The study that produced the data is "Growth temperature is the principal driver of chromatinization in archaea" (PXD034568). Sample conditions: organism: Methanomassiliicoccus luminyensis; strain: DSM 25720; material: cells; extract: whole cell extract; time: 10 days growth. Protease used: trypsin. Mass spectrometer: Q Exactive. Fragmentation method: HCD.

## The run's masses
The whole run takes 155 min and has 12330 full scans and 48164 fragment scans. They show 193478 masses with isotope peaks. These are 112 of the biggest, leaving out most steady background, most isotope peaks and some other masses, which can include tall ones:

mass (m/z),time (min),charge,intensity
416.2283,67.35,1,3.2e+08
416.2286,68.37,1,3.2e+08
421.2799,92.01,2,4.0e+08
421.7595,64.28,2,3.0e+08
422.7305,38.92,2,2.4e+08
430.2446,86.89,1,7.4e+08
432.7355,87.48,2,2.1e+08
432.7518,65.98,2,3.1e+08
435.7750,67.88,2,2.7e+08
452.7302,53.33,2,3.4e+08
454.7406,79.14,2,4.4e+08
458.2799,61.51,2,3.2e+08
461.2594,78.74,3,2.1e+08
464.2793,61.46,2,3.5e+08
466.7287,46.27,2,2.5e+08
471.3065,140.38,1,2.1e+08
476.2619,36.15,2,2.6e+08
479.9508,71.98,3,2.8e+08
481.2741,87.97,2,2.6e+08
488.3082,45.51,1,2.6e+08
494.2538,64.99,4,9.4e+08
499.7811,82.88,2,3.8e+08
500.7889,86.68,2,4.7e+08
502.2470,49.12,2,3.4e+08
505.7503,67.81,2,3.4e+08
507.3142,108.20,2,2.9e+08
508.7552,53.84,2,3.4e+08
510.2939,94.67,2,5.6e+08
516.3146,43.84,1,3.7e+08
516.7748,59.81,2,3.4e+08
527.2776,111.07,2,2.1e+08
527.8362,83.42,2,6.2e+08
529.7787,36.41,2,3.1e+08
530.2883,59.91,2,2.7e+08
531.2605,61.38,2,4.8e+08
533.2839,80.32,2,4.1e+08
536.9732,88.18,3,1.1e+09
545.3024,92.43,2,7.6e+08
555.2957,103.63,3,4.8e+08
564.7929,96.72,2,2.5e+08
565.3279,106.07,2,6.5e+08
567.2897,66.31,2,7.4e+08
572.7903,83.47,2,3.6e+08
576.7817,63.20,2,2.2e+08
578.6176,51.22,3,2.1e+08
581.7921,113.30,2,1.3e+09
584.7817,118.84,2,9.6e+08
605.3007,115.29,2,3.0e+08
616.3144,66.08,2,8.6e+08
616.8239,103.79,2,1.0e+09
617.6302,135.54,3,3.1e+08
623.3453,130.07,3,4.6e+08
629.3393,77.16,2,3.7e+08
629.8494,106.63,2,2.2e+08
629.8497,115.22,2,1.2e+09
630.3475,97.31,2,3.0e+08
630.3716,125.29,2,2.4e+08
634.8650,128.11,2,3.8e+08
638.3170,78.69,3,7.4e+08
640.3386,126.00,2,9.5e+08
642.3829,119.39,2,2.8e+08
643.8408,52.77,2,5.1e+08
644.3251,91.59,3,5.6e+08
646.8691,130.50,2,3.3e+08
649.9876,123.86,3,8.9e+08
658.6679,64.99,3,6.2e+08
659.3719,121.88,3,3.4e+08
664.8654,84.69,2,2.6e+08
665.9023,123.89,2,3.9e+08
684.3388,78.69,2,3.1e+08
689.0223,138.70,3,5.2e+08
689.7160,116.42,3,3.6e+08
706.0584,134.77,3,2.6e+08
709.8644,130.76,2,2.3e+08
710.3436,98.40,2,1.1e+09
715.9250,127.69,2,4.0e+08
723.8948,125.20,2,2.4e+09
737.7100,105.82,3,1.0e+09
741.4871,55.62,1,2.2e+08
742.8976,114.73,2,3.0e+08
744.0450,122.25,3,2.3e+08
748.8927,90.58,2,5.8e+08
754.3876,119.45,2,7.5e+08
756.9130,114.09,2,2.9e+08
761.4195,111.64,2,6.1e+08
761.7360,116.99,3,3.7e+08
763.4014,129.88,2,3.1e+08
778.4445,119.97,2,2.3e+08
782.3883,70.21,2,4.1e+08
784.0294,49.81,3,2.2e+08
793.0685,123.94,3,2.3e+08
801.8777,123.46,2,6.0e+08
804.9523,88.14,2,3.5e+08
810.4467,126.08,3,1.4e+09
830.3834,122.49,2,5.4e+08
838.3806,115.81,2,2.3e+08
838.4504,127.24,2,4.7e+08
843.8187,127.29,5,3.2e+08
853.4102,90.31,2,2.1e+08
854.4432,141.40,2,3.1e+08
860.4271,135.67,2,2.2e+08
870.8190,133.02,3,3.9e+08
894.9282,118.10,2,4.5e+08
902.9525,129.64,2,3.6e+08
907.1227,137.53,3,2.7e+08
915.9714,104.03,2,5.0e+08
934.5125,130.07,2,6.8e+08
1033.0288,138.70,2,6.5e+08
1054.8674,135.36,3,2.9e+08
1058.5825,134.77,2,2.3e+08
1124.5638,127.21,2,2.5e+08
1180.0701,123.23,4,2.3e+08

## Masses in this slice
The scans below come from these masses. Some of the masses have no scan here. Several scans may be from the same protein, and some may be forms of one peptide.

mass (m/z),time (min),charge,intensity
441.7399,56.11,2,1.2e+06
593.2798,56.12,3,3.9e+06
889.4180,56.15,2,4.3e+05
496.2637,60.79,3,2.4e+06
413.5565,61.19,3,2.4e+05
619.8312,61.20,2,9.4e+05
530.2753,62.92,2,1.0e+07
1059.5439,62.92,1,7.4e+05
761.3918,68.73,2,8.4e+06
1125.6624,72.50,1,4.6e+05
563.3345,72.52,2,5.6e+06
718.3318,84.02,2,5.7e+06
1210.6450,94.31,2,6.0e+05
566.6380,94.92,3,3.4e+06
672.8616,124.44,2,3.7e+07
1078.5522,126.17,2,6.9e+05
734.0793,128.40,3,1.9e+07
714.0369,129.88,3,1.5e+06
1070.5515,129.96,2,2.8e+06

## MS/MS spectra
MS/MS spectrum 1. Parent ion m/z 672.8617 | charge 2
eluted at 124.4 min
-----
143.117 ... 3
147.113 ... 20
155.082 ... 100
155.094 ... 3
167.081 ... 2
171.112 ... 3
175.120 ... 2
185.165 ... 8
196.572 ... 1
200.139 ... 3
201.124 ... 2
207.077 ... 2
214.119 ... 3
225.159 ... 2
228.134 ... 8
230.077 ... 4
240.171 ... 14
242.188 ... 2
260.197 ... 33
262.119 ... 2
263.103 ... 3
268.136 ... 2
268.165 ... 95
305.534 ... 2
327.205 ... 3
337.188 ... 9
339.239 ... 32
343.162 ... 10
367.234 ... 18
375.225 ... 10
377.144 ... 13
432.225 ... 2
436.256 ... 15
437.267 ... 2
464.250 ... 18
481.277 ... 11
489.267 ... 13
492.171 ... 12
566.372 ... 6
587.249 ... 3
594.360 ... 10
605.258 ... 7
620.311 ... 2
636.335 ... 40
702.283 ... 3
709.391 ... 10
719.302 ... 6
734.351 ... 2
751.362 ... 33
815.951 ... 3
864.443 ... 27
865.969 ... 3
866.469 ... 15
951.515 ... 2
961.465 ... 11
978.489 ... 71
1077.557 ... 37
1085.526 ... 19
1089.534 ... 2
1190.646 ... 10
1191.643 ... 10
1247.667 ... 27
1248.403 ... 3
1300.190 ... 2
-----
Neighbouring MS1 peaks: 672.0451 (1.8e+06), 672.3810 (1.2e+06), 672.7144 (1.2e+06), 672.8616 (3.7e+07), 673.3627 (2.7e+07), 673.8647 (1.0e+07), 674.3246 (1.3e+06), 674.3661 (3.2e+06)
Ions assigned:
m/z 147.113: y1
m/z 260.197: y2
m/z 375.225: y3
m/z 489.267: y4
m/z 636.335: y5
m/z 751.362: y6
m/z 864.443: y7
m/z 978.489: y8
m/z 1077.557: y9
m/z 1190.646: y10
m/z 1247.667: y11
m/z 155.082: b2
m/z 268.165: b3
m/z 367.234: b4
m/z 481.277: b5
m/z 594.360: b6
m/z 709.391: b7
m/z 1085.526: b10
m/z 242.188: y2-H2O
m/z 961.465: y8-NH3
m/z 464.250: b5-NH3
m/z 240.171: a3
m/z 339.239: a4
m/z 143.117: internal GL-CO
m/z 171.112: internal GL
m/z 200.139: internal NL-CO
m/z 214.119: internal VN
m/z 228.134: internal NL
m/z 230.077: internal ND
m/z 262.119: internal FN
m/z 263.103: internal DF
m/z 327.205: internal LVN
m/z 343.162: internal NLD
m/z 377.144: internal DFN
m/z 492.171: internal DFND
m/z 1191.643: y10 isotope
Proposed sequence: PGLVNLDFNDIK (confidence 99%)

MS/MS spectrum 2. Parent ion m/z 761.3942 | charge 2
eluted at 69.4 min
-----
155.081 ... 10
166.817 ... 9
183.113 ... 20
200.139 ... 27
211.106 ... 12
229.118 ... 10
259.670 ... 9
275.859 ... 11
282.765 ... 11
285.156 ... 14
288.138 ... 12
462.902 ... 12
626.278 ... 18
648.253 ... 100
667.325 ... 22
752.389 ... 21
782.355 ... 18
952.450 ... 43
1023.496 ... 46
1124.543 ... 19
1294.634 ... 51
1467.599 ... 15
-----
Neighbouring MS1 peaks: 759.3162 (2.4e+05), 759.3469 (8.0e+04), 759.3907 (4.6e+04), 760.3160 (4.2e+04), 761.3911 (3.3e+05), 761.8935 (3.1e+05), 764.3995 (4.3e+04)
Ions assigned:
m/z 667.325: y7
m/z 782.355: y8
m/z 952.450: y10
m/z 1023.496: y11
m/z 1124.543: y12
m/z 285.156: b3
m/z 211.106: b2-NH3
m/z 200.139: a2
m/z 752.389: precursor-H2O++
m/z 229.118: internal ID
Proposed sequence: QVGLTAGIDSGSSTTK (confidence 90%)

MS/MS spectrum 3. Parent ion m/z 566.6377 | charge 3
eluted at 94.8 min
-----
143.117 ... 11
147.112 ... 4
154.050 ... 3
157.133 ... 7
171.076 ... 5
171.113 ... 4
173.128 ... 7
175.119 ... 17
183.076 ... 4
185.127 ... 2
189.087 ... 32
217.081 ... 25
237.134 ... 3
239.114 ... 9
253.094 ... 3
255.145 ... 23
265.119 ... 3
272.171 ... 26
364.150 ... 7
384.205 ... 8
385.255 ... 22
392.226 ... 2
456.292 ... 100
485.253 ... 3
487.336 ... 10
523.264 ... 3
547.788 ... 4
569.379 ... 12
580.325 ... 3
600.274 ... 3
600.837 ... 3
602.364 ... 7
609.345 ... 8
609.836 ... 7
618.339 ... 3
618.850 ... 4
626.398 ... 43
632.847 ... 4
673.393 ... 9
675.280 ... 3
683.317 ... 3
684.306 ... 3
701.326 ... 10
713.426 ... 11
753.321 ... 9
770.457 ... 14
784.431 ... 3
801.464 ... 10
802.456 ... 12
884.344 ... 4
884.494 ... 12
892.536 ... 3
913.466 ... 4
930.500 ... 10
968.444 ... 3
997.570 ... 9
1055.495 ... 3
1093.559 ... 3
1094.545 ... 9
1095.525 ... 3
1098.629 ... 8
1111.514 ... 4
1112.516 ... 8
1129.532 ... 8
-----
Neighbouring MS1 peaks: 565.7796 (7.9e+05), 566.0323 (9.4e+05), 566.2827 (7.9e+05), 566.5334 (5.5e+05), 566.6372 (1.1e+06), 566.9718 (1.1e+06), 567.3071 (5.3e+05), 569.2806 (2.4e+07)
Ions assigned:
m/z 175.119: y1
m/z 272.171: y2
m/z 385.255: y3
m/z 456.292: y4
m/z 569.379: y5
m/z 626.398: y6
m/z 713.426: y7
m/z 770.457: y8
m/z 884.494: y9
m/z 997.570: y10
m/z 1098.629: y11
m/z 618.339: y12++
m/z 217.081: b2
m/z 364.150: b3
m/z 600.274: b5
m/z 701.326: b6
m/z 1129.532: b11
m/z 255.145: y2-NH3
m/z 609.345: y12-H2O++
m/z 609.836: y12-NH3++
m/z 683.317: b6-H2O
m/z 968.444: b9-NH3
m/z 1111.514: b11-H2O
m/z 189.087: a2
m/z 143.117: internal GL-CO
m/z 157.133: internal LA-CO
m/z 171.113: internal GL
m/z 185.127: internal LA
m/z 237.134: internal VH
m/z 239.114: internal HT
m/z 384.205: internal FVH
m/z 485.253: internal FVHT
Proposed sequence: SEFVHTLNGSGLALPR (confidence 99%)

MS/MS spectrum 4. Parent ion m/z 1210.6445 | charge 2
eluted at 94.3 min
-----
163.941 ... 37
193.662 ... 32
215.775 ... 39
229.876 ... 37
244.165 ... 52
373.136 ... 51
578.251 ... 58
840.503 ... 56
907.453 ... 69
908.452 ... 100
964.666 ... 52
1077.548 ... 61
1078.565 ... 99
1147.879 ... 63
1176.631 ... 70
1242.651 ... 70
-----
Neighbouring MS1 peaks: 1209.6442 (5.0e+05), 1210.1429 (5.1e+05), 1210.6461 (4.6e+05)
Ions assigned: no ion series assigned
Proposed sequence: no reliable match

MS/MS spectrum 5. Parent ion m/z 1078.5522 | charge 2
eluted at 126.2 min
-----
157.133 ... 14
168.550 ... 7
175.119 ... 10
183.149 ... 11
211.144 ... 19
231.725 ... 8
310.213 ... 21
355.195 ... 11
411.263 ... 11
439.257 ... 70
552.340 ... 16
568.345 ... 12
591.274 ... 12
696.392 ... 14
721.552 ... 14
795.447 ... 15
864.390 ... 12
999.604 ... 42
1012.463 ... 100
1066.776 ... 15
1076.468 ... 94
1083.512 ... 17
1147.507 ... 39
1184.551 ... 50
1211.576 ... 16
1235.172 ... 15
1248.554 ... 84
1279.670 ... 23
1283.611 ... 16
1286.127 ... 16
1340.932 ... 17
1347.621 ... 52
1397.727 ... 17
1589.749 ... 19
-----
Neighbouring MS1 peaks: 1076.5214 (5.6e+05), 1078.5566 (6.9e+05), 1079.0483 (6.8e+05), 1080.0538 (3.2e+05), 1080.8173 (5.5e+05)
Ions assigned:
m/z 175.119: y1
m/z 864.390: y8
m/z 1076.468: y10
m/z 1147.507: y11
m/z 1248.554: y12
m/z 1347.621: y13
m/z 1589.749: y15
m/z 355.195: b4
m/z 696.392: b7
m/z 1012.463: y10-CH4SO
m/z 1083.512: y11-CH4SO
m/z 1184.551: y12-CH4SO
m/z 310.213: internal PLV
m/z 439.257: internal PLVE
m/z 552.340: internal PLVEI
Proposed sequence: SGIPLVEIVTAPDM(ox)SSPAEAR (confidence 90%)

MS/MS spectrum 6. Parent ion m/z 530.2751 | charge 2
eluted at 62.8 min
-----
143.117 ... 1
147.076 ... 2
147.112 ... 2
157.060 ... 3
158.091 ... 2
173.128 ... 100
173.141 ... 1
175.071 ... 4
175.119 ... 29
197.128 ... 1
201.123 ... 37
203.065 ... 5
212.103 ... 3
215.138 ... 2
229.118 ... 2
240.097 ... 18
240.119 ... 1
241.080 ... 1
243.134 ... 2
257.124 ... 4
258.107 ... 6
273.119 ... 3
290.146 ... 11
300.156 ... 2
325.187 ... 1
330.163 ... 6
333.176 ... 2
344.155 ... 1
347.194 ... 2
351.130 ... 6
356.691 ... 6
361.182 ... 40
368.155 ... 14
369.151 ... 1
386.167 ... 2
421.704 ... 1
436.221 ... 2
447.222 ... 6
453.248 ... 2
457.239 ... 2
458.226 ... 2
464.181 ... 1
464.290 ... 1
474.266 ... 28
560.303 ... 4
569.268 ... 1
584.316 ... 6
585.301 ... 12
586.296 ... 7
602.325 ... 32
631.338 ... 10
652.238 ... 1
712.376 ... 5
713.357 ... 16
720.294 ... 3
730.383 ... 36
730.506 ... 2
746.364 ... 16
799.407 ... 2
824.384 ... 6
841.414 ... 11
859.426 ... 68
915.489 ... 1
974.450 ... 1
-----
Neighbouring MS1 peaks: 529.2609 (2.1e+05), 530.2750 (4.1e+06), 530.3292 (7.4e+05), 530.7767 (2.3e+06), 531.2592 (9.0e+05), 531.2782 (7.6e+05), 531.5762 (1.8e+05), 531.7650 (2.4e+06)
Ions assigned:
m/z 175.119: y1
m/z 290.146: y2
m/z 361.182: y3
m/z 474.266: y4
m/z 602.325: y5
m/z 730.383: y6
m/z 859.426: y7
m/z 201.123: b2
m/z 330.163: b3
m/z 458.226: b4
m/z 158.091: y1-NH3
m/z 273.119: y2-NH3
m/z 344.155: y3-NH3
m/z 457.239: y4-NH3
m/z 584.316: y5-H2O
m/z 585.301: y5-NH3
m/z 712.376: y6-H2O
m/z 713.357: y6-NH3
m/z 356.691: y6-H2O++
m/z 841.414: y7-H2O
m/z 421.704: y7-NH3++
m/z 173.128: a2
m/z 215.138: internal LE-CO
m/z 240.097: internal EQ-H2O
m/z 243.134: internal LE
m/z 257.124: internal QQ
m/z 258.107: internal EQ
m/z 300.156: internal IAD
m/z 368.155: internal EQQ-H2O
m/z 386.167: internal EQQ
Proposed sequence: SLEQQIADR (confidence 99%)

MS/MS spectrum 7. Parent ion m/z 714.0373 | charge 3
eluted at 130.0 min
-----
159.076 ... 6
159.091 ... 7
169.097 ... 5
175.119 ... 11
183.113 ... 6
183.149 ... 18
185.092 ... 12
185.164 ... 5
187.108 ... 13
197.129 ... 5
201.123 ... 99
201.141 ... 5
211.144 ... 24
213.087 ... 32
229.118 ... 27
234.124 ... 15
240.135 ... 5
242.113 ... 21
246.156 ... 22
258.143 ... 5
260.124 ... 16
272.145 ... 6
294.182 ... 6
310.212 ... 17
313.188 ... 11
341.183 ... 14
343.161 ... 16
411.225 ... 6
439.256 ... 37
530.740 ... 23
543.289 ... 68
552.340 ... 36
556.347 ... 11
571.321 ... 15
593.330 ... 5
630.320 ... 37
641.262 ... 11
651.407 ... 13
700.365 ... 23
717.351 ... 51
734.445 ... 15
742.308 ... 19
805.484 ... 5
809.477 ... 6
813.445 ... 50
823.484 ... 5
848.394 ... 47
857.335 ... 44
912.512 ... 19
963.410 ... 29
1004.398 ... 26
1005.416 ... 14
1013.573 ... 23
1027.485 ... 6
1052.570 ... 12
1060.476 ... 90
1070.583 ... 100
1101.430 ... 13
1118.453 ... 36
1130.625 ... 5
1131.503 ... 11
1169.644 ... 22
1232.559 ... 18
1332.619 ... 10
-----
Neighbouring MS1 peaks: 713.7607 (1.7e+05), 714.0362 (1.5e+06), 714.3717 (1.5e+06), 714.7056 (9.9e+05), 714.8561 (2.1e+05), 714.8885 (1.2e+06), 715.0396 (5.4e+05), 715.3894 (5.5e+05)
Relative to scan 5, this peptide measures about 16.00 Da lighter. The peaks in common include scan 5's y1. Shifted by that mass: scan 5's y8 to 848.394, y10 to 1060.476, y11 to 1131.503, y12 to 1232.559.
Ions assigned:
m/z 175.119: y1
m/z 246.156: y2
m/z 543.289: y5
m/z 272.145: y5++
m/z 630.320: y6
m/z 717.351: y7
m/z 848.394: y8
m/z 963.410: y9
m/z 1060.476: y10
m/z 530.740: y10++
m/z 1131.503: y11
m/z 1232.559: y12
m/z 258.143: b3
m/z 809.477: b8
m/z 240.135: b3-H2O
m/z 310.212: internal PLV
m/z 343.161: internal SSPA
m/z 439.256: internal PLVE
m/z 552.340: internal PLVEI
m/z 651.407: internal PLVEIV
Proposed sequence: SGIPLVEIVTAPDMSSPAEAR (confidence 98%)

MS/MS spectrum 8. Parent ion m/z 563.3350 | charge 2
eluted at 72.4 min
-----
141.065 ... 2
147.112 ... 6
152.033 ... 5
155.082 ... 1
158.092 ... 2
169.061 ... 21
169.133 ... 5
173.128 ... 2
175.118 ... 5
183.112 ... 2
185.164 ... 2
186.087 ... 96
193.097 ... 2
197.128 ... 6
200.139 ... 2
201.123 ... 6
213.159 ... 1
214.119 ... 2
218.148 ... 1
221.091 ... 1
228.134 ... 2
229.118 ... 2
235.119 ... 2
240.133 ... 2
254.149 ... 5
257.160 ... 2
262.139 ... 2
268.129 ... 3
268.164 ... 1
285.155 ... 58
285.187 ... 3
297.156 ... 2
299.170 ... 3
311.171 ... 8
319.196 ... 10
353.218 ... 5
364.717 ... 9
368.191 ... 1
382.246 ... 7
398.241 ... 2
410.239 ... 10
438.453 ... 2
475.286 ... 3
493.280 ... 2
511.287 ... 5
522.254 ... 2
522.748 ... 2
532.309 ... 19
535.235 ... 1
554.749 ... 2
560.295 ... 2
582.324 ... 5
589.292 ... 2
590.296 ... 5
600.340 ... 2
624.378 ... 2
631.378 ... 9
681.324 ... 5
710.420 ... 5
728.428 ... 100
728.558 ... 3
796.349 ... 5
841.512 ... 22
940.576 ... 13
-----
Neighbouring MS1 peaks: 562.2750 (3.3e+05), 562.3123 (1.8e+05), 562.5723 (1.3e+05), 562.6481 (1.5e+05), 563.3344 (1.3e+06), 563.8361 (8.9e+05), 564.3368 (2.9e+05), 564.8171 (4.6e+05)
Ions assigned:
m/z 147.112: y1
m/z 218.148: y2
m/z 319.196: y3
m/z 475.286: y5
m/z 532.309: y6
m/z 631.378: y7
m/z 728.428: y8
m/z 364.717: y8++
m/z 841.512: y9
m/z 940.576: y10
m/z 186.087: b2
m/z 285.155: b3
m/z 398.241: b4
m/z 200.139: y2-H2O
m/z 201.123: y2-NH3
m/z 710.420: y8-H2O
m/z 169.061: b2-NH3
m/z 268.129: b3-NH3
m/z 158.092: a2
m/z 257.160: a3
m/z 169.133: internal PV-CO
m/z 185.164: internal VL-CO
m/z 197.128: internal PV
m/z 213.159: internal VL
m/z 214.119: internal VGG
m/z 228.134: internal QV
m/z 254.149: internal PVG
m/z 311.171: internal PVGG
m/z 410.239: internal PVGGV
m/z 511.287: internal PVGGVT
Proposed sequence: GQVLPVGGVTAK (confidence 99%)

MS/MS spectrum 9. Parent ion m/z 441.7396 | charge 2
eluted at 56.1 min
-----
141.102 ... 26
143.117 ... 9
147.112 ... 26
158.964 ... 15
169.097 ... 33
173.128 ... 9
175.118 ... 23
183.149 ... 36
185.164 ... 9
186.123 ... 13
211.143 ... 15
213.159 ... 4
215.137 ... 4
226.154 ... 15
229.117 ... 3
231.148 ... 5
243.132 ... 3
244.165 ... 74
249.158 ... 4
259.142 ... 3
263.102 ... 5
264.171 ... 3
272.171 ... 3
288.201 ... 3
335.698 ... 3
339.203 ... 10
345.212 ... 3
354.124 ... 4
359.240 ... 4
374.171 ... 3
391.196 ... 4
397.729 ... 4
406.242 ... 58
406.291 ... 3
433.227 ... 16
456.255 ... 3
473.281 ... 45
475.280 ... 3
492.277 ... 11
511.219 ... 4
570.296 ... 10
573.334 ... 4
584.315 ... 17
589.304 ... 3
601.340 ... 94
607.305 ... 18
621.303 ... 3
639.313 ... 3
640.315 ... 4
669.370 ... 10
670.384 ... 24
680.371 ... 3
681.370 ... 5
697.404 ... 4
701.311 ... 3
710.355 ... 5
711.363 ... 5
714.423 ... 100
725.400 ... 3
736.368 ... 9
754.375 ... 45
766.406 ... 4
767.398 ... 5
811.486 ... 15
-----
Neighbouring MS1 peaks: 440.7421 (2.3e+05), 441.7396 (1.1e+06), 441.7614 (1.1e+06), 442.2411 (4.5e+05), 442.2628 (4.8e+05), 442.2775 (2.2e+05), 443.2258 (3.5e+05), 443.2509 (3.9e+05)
Ions assigned:
m/z 147.112: y1
m/z 244.165: y2
m/z 345.212: y3
m/z 492.277: y4
m/z 607.305: y5
m/z 754.375: y6
m/z 391.196: b3
m/z 639.313: b5
m/z 736.368: b6
m/z 226.154: y2-H2O
m/z 259.142: b2-NH3
m/z 374.171: b3-NH3
m/z 621.303: b5-H2O
m/z 433.227: precursor-NH3++
m/z 511.219: internal FDFT
Proposed sequence: KFDFTPK (confidence 99%)

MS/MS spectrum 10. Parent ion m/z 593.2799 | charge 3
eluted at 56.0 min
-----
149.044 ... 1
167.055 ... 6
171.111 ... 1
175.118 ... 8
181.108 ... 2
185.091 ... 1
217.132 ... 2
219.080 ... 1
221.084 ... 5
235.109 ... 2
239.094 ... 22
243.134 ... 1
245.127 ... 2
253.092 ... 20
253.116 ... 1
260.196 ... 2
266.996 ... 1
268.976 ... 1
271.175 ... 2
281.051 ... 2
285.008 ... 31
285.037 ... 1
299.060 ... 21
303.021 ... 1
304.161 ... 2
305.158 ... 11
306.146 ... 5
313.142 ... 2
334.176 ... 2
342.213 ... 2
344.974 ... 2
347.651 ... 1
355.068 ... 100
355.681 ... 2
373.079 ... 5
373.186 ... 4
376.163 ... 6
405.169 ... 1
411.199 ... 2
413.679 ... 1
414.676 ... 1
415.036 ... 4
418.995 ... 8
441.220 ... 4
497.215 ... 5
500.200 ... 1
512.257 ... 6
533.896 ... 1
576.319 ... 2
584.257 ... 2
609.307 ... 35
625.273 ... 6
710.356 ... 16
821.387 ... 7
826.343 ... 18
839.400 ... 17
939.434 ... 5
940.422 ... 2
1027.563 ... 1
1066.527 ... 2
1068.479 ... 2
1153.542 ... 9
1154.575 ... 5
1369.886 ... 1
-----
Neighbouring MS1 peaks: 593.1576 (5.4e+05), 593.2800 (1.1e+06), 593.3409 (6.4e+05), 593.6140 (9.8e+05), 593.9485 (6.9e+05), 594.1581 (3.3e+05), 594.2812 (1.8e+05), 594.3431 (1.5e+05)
Ions assigned:
m/z 175.118: y1
m/z 304.161: y2
m/z 441.220: y3
m/z 512.257: y4
m/z 609.307: y5
m/z 305.158: y5++
m/z 710.356: y6
m/z 355.681: y6++
m/z 839.400: y7
m/z 1066.527: y10
m/z 1153.542: y11
m/z 253.092: b2
m/z 497.215: b4
m/z 625.273: b5
m/z 313.142: b5++
m/z 826.343: b8
m/z 413.679: b8++
m/z 939.434: b9
m/z 1068.479: b10
m/z 821.387: y7-H2O
m/z 411.199: y7-H2O++
m/z 347.651: b6-H2O++
m/z 376.163: b7-H2O++
m/z 405.169: b8-NH3++
m/z 171.111: internal GL
m/z 217.132: internal PF-CO
m/z 243.134: internal LE
m/z 245.127: internal PF
m/z 373.186: internal PFQ
Proposed sequence: HDPFQSGGLETPAHER (confidence 99%)

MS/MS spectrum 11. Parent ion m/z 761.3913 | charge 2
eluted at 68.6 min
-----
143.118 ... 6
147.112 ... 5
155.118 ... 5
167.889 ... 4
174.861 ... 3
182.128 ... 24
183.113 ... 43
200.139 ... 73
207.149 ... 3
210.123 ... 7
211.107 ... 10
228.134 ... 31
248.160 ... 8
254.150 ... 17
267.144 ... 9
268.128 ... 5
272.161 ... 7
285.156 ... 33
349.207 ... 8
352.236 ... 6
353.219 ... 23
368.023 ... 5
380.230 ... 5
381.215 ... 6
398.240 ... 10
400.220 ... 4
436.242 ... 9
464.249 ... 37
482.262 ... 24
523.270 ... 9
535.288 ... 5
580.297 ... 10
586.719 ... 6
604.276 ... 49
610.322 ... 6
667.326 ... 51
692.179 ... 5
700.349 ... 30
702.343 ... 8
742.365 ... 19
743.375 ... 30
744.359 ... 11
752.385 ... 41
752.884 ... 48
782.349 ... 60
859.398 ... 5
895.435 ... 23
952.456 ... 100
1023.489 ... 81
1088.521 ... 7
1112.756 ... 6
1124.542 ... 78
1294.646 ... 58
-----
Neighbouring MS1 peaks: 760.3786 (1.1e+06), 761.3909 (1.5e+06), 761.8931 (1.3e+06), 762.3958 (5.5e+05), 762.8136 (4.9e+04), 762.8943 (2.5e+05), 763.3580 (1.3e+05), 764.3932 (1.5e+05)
The same precursor as scan 2. Recurring here: that scan's b3, y7, y8, y10, y11 and y12.
Ions assigned:
m/z 147.112: y1
m/z 248.160: y2
m/z 349.207: y3
m/z 436.242: y4
m/z 523.270: y5
m/z 580.297: y6
m/z 667.326: y7
m/z 782.349: y8
m/z 895.435: y9
m/z 952.456: y10
m/z 1023.489: y11
m/z 1124.542: y12
m/z 1294.646: y14
m/z 228.134: b2
m/z 285.156: b3
m/z 398.240: b4
m/z 210.123: b2-H2O
m/z 211.107: b2-NH3
m/z 267.144: b3-H2O
m/z 268.128: b3-NH3
m/z 380.230: b4-H2O
m/z 381.215: b4-NH3
m/z 482.262: b5-NH3
m/z 610.322: b7-NH3
m/z 200.139: a2
m/z 752.385: precursor-H2O++
m/z 752.884: precursor-NH3++
m/z 254.150: internal GLT-H2O
m/z 272.161: internal GLT
Proposed sequence: QVGLTAGIDSGSSTTK (confidence 99%)

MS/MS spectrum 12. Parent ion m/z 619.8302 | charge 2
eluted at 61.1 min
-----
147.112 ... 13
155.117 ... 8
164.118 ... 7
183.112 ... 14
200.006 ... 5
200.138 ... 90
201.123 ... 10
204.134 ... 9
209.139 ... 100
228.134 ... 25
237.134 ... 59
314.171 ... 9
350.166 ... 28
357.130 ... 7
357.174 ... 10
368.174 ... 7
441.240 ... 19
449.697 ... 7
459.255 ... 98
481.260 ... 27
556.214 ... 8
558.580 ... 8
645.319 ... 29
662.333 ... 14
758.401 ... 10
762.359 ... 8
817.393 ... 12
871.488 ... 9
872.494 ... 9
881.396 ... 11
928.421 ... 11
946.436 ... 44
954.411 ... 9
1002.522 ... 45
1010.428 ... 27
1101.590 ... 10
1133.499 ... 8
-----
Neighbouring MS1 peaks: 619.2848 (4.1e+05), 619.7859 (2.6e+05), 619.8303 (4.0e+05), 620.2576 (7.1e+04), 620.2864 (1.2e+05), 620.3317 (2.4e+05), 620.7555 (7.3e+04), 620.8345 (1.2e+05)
Ions assigned:
m/z 147.112: y1
m/z 204.134: y2
m/z 459.255: y5
m/z 645.319: y7
m/z 758.401: y8
m/z 871.488: y9
m/z 1002.522: y10
m/z 1101.590: y11
m/z 237.134: b2
m/z 368.174: b3
m/z 481.260: b4
m/z 441.240: y5-H2O
m/z 350.166: b3-H2O
m/z 209.139: a2
m/z 872.494: y9 isotope
Proposed sequence: HVMLIGEPGTGK (confidence 98%)

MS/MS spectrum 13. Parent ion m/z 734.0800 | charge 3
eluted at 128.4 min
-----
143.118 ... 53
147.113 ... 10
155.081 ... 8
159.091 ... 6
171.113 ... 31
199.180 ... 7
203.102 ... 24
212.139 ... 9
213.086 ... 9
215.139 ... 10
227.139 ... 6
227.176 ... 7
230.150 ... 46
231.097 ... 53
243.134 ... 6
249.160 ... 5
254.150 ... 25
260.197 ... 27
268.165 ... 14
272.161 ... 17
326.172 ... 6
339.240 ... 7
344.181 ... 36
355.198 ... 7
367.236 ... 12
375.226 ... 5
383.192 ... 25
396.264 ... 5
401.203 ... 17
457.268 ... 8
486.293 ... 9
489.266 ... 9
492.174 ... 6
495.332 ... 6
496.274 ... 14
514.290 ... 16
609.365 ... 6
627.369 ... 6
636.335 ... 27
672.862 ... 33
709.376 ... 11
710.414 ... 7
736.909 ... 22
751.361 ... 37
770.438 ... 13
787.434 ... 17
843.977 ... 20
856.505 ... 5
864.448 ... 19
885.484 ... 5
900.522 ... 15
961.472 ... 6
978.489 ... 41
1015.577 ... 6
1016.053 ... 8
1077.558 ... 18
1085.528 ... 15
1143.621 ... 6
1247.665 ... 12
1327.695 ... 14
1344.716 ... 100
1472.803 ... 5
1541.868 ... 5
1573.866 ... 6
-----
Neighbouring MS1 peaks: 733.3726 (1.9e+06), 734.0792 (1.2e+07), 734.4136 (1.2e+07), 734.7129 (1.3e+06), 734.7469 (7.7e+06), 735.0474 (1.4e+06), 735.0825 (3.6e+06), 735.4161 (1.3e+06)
Against scan 1, this peptide measures about 855.51 Da heavier. Shared peaks include scan 1's y3, y4, y5, y6, y7, y8, y9 and y11.
Ions assigned:
m/z 147.113: y1
m/z 260.197: y2
m/z 375.226: y3
m/z 489.266: y4
m/z 636.335: y5
m/z 751.361: y6
m/z 864.448: y7
m/z 978.489: y8
m/z 1077.558: y9
m/z 1247.665: y11
m/z 1344.716: y12
m/z 672.862: y12++
m/z 1472.803: y13
m/z 736.909: y13++
m/z 1573.866: y14
m/z 787.434: y14++
m/z 843.977: y15++
m/z 900.522: y16++
m/z 171.113: b2
m/z 272.161: b3
m/z 401.203: b4
m/z 514.290: b5
m/z 627.369: b6
m/z 961.472: y8-NH3
m/z 1327.695: y12-NH3
m/z 254.150: b3-H2O
m/z 383.192: b4-H2O
m/z 496.274: b5-H2O
m/z 609.365: b6-H2O
m/z 710.414: b7-H2O
m/z 143.118: a2
m/z 486.293: a5
m/z 155.081: internal PG
m/z 199.180: internal II-CO
m/z 203.102: internal TE-CO
m/z 212.139: internal TK-H2O
m/z 213.086: internal TE-H2O
m/z 215.139: internal IT
m/z 227.176: internal II
m/z 230.150: internal TK
m/z 231.097: internal TE
m/z 243.134: internal EI
m/z 268.165: internal PGL
m/z 326.172: internal ITE-H2O
m/z 344.181: internal ITE
m/z 367.236: internal PGLV
m/z 396.264: internal KPGL
m/z 457.268: internal ITEI
m/z 492.174: internal DFND
Proposed sequence: GITEIITKPGLVNLDFNDIK (confidence 99%)

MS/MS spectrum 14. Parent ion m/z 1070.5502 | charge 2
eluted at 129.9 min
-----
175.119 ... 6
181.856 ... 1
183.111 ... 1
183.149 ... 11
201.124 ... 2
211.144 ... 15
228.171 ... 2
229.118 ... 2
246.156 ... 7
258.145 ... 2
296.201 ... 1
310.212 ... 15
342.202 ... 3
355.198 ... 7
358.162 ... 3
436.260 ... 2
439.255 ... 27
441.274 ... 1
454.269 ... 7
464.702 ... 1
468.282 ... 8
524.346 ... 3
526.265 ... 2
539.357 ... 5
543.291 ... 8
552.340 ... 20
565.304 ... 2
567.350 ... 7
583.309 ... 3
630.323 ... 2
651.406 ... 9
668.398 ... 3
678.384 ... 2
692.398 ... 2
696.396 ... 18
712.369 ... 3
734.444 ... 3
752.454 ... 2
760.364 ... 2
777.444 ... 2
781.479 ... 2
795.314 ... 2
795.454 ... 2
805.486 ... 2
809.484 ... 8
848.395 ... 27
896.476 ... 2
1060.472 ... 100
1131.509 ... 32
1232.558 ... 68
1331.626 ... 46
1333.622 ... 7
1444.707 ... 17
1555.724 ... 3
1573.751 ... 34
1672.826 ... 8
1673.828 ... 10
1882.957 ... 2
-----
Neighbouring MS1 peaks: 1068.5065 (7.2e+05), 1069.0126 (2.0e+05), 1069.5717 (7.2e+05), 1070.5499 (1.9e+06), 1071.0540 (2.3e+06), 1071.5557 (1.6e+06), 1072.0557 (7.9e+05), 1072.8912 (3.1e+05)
The same neutral mass as scan 7, at another charge and at about the same time. The peaks in common include that scan's y1, y2, y5, y6, y8, y10, y11 and y12.
Ions assigned:
m/z 175.119: y1
m/z 246.156: y2
m/z 543.291: y5
m/z 630.323: y6
m/z 848.395: y8
m/z 1060.472: y10
m/z 1131.509: y11
m/z 1232.558: y12
m/z 1331.626: y13
m/z 1444.707: y14
m/z 1573.751: y15
m/z 1672.826: y16
m/z 1882.957: y18
m/z 258.145: b3
m/z 355.198: b4
m/z 468.282: b5
m/z 567.350: b6
m/z 696.396: b7
m/z 809.484: b8
m/z 526.265: y5-NH3
m/z 678.384: b7-H2O
m/z 539.357: a6
m/z 668.398: a7
m/z 781.479: a8
m/z 183.111: internal VT-H2O
m/z 183.149: internal IP-CO
m/z 201.124: internal VT
m/z 211.144: internal IP
m/z 229.118: internal VE
m/z 310.212: internal PLV
m/z 342.202: internal LVE
m/z 439.255: internal PLVE
m/z 441.274: internal VEIV
m/z 552.340: internal PLVEI
m/z 651.406: internal PLVEIV
m/z 1673.828: y16 isotope
Proposed sequence: SGIPLVEIVTAPDMSSPAEAR (confidence 99%)

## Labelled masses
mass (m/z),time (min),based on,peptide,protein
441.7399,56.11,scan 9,KFDFTPK,serS
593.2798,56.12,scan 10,HDPFQSGGLETPAHER,Archaeal Lon protease (R9T805)
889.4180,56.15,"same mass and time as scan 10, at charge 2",HDPFQSGGLETPAHER,Archaeal Lon protease (R9T805)
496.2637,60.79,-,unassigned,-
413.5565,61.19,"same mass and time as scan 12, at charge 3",HVMLIGEPGTGK,Archaeal Lon protease (R9T805)
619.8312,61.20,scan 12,HVMLIGEPGTGK,Archaeal Lon protease (R9T805)
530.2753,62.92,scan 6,SLEQQIADR,Archaeal Lon protease (R9T805)
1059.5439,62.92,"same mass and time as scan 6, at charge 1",SLEQQIADR,Archaeal Lon protease (R9T805)
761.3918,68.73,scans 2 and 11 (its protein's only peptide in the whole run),QVGLTAGIDSGSSTTK,Putative methanogenesis marker protein 15 (R9T8N1) (rests on one peptide)
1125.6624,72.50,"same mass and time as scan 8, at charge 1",GQVLPVGGVTAK,Archaeal Lon protease (R9T805)
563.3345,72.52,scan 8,GQVLPVGGVTAK,Archaeal Lon protease (R9T805)
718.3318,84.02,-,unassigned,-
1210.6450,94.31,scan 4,unassigned,-
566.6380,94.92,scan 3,SEFVHTLNGSGLALPR,serS
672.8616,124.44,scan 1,PGLVNLDFNDIK,ftsZ
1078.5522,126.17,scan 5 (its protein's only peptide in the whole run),SGIPLVEIVTAPDM(ox)SSPAEAR,gatB (rests on one peptide)
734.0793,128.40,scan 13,GITEIITKPGLVNLDFNDIK,ftsZ
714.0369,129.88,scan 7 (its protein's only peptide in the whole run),SGIPLVEIVTAPDMSSPAEAR,gatB (rests on one peptide)
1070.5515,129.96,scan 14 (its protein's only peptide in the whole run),SGIPLVEIVTAPDMSSPAEAR,gatB (rests on one peptide)

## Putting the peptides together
- Scans 1 and 13: 2 peptides of Cell division protein FtsZ (ftsZ, R9TBE6, Methanomassiliicoccus intestinalis). These scans cover residues 238-257 of its 382 residues.
- Scans 3 and 9: 2 peptides of Serine--tRNA ligase (serS, M9SHN7, Methanomethylophilus alvi). These scans cover residues 131-137 and 373-388 of its 429 residues.
- Scans 6, 8, 10 and 12: 4 peptides of Archaeal Lon protease (MMINT_15280, R9T805, Methanomassiliicoccus intestinalis). These scans cover residues 59-70, 215-230, 416-424 and 563-574 of its 659 residues.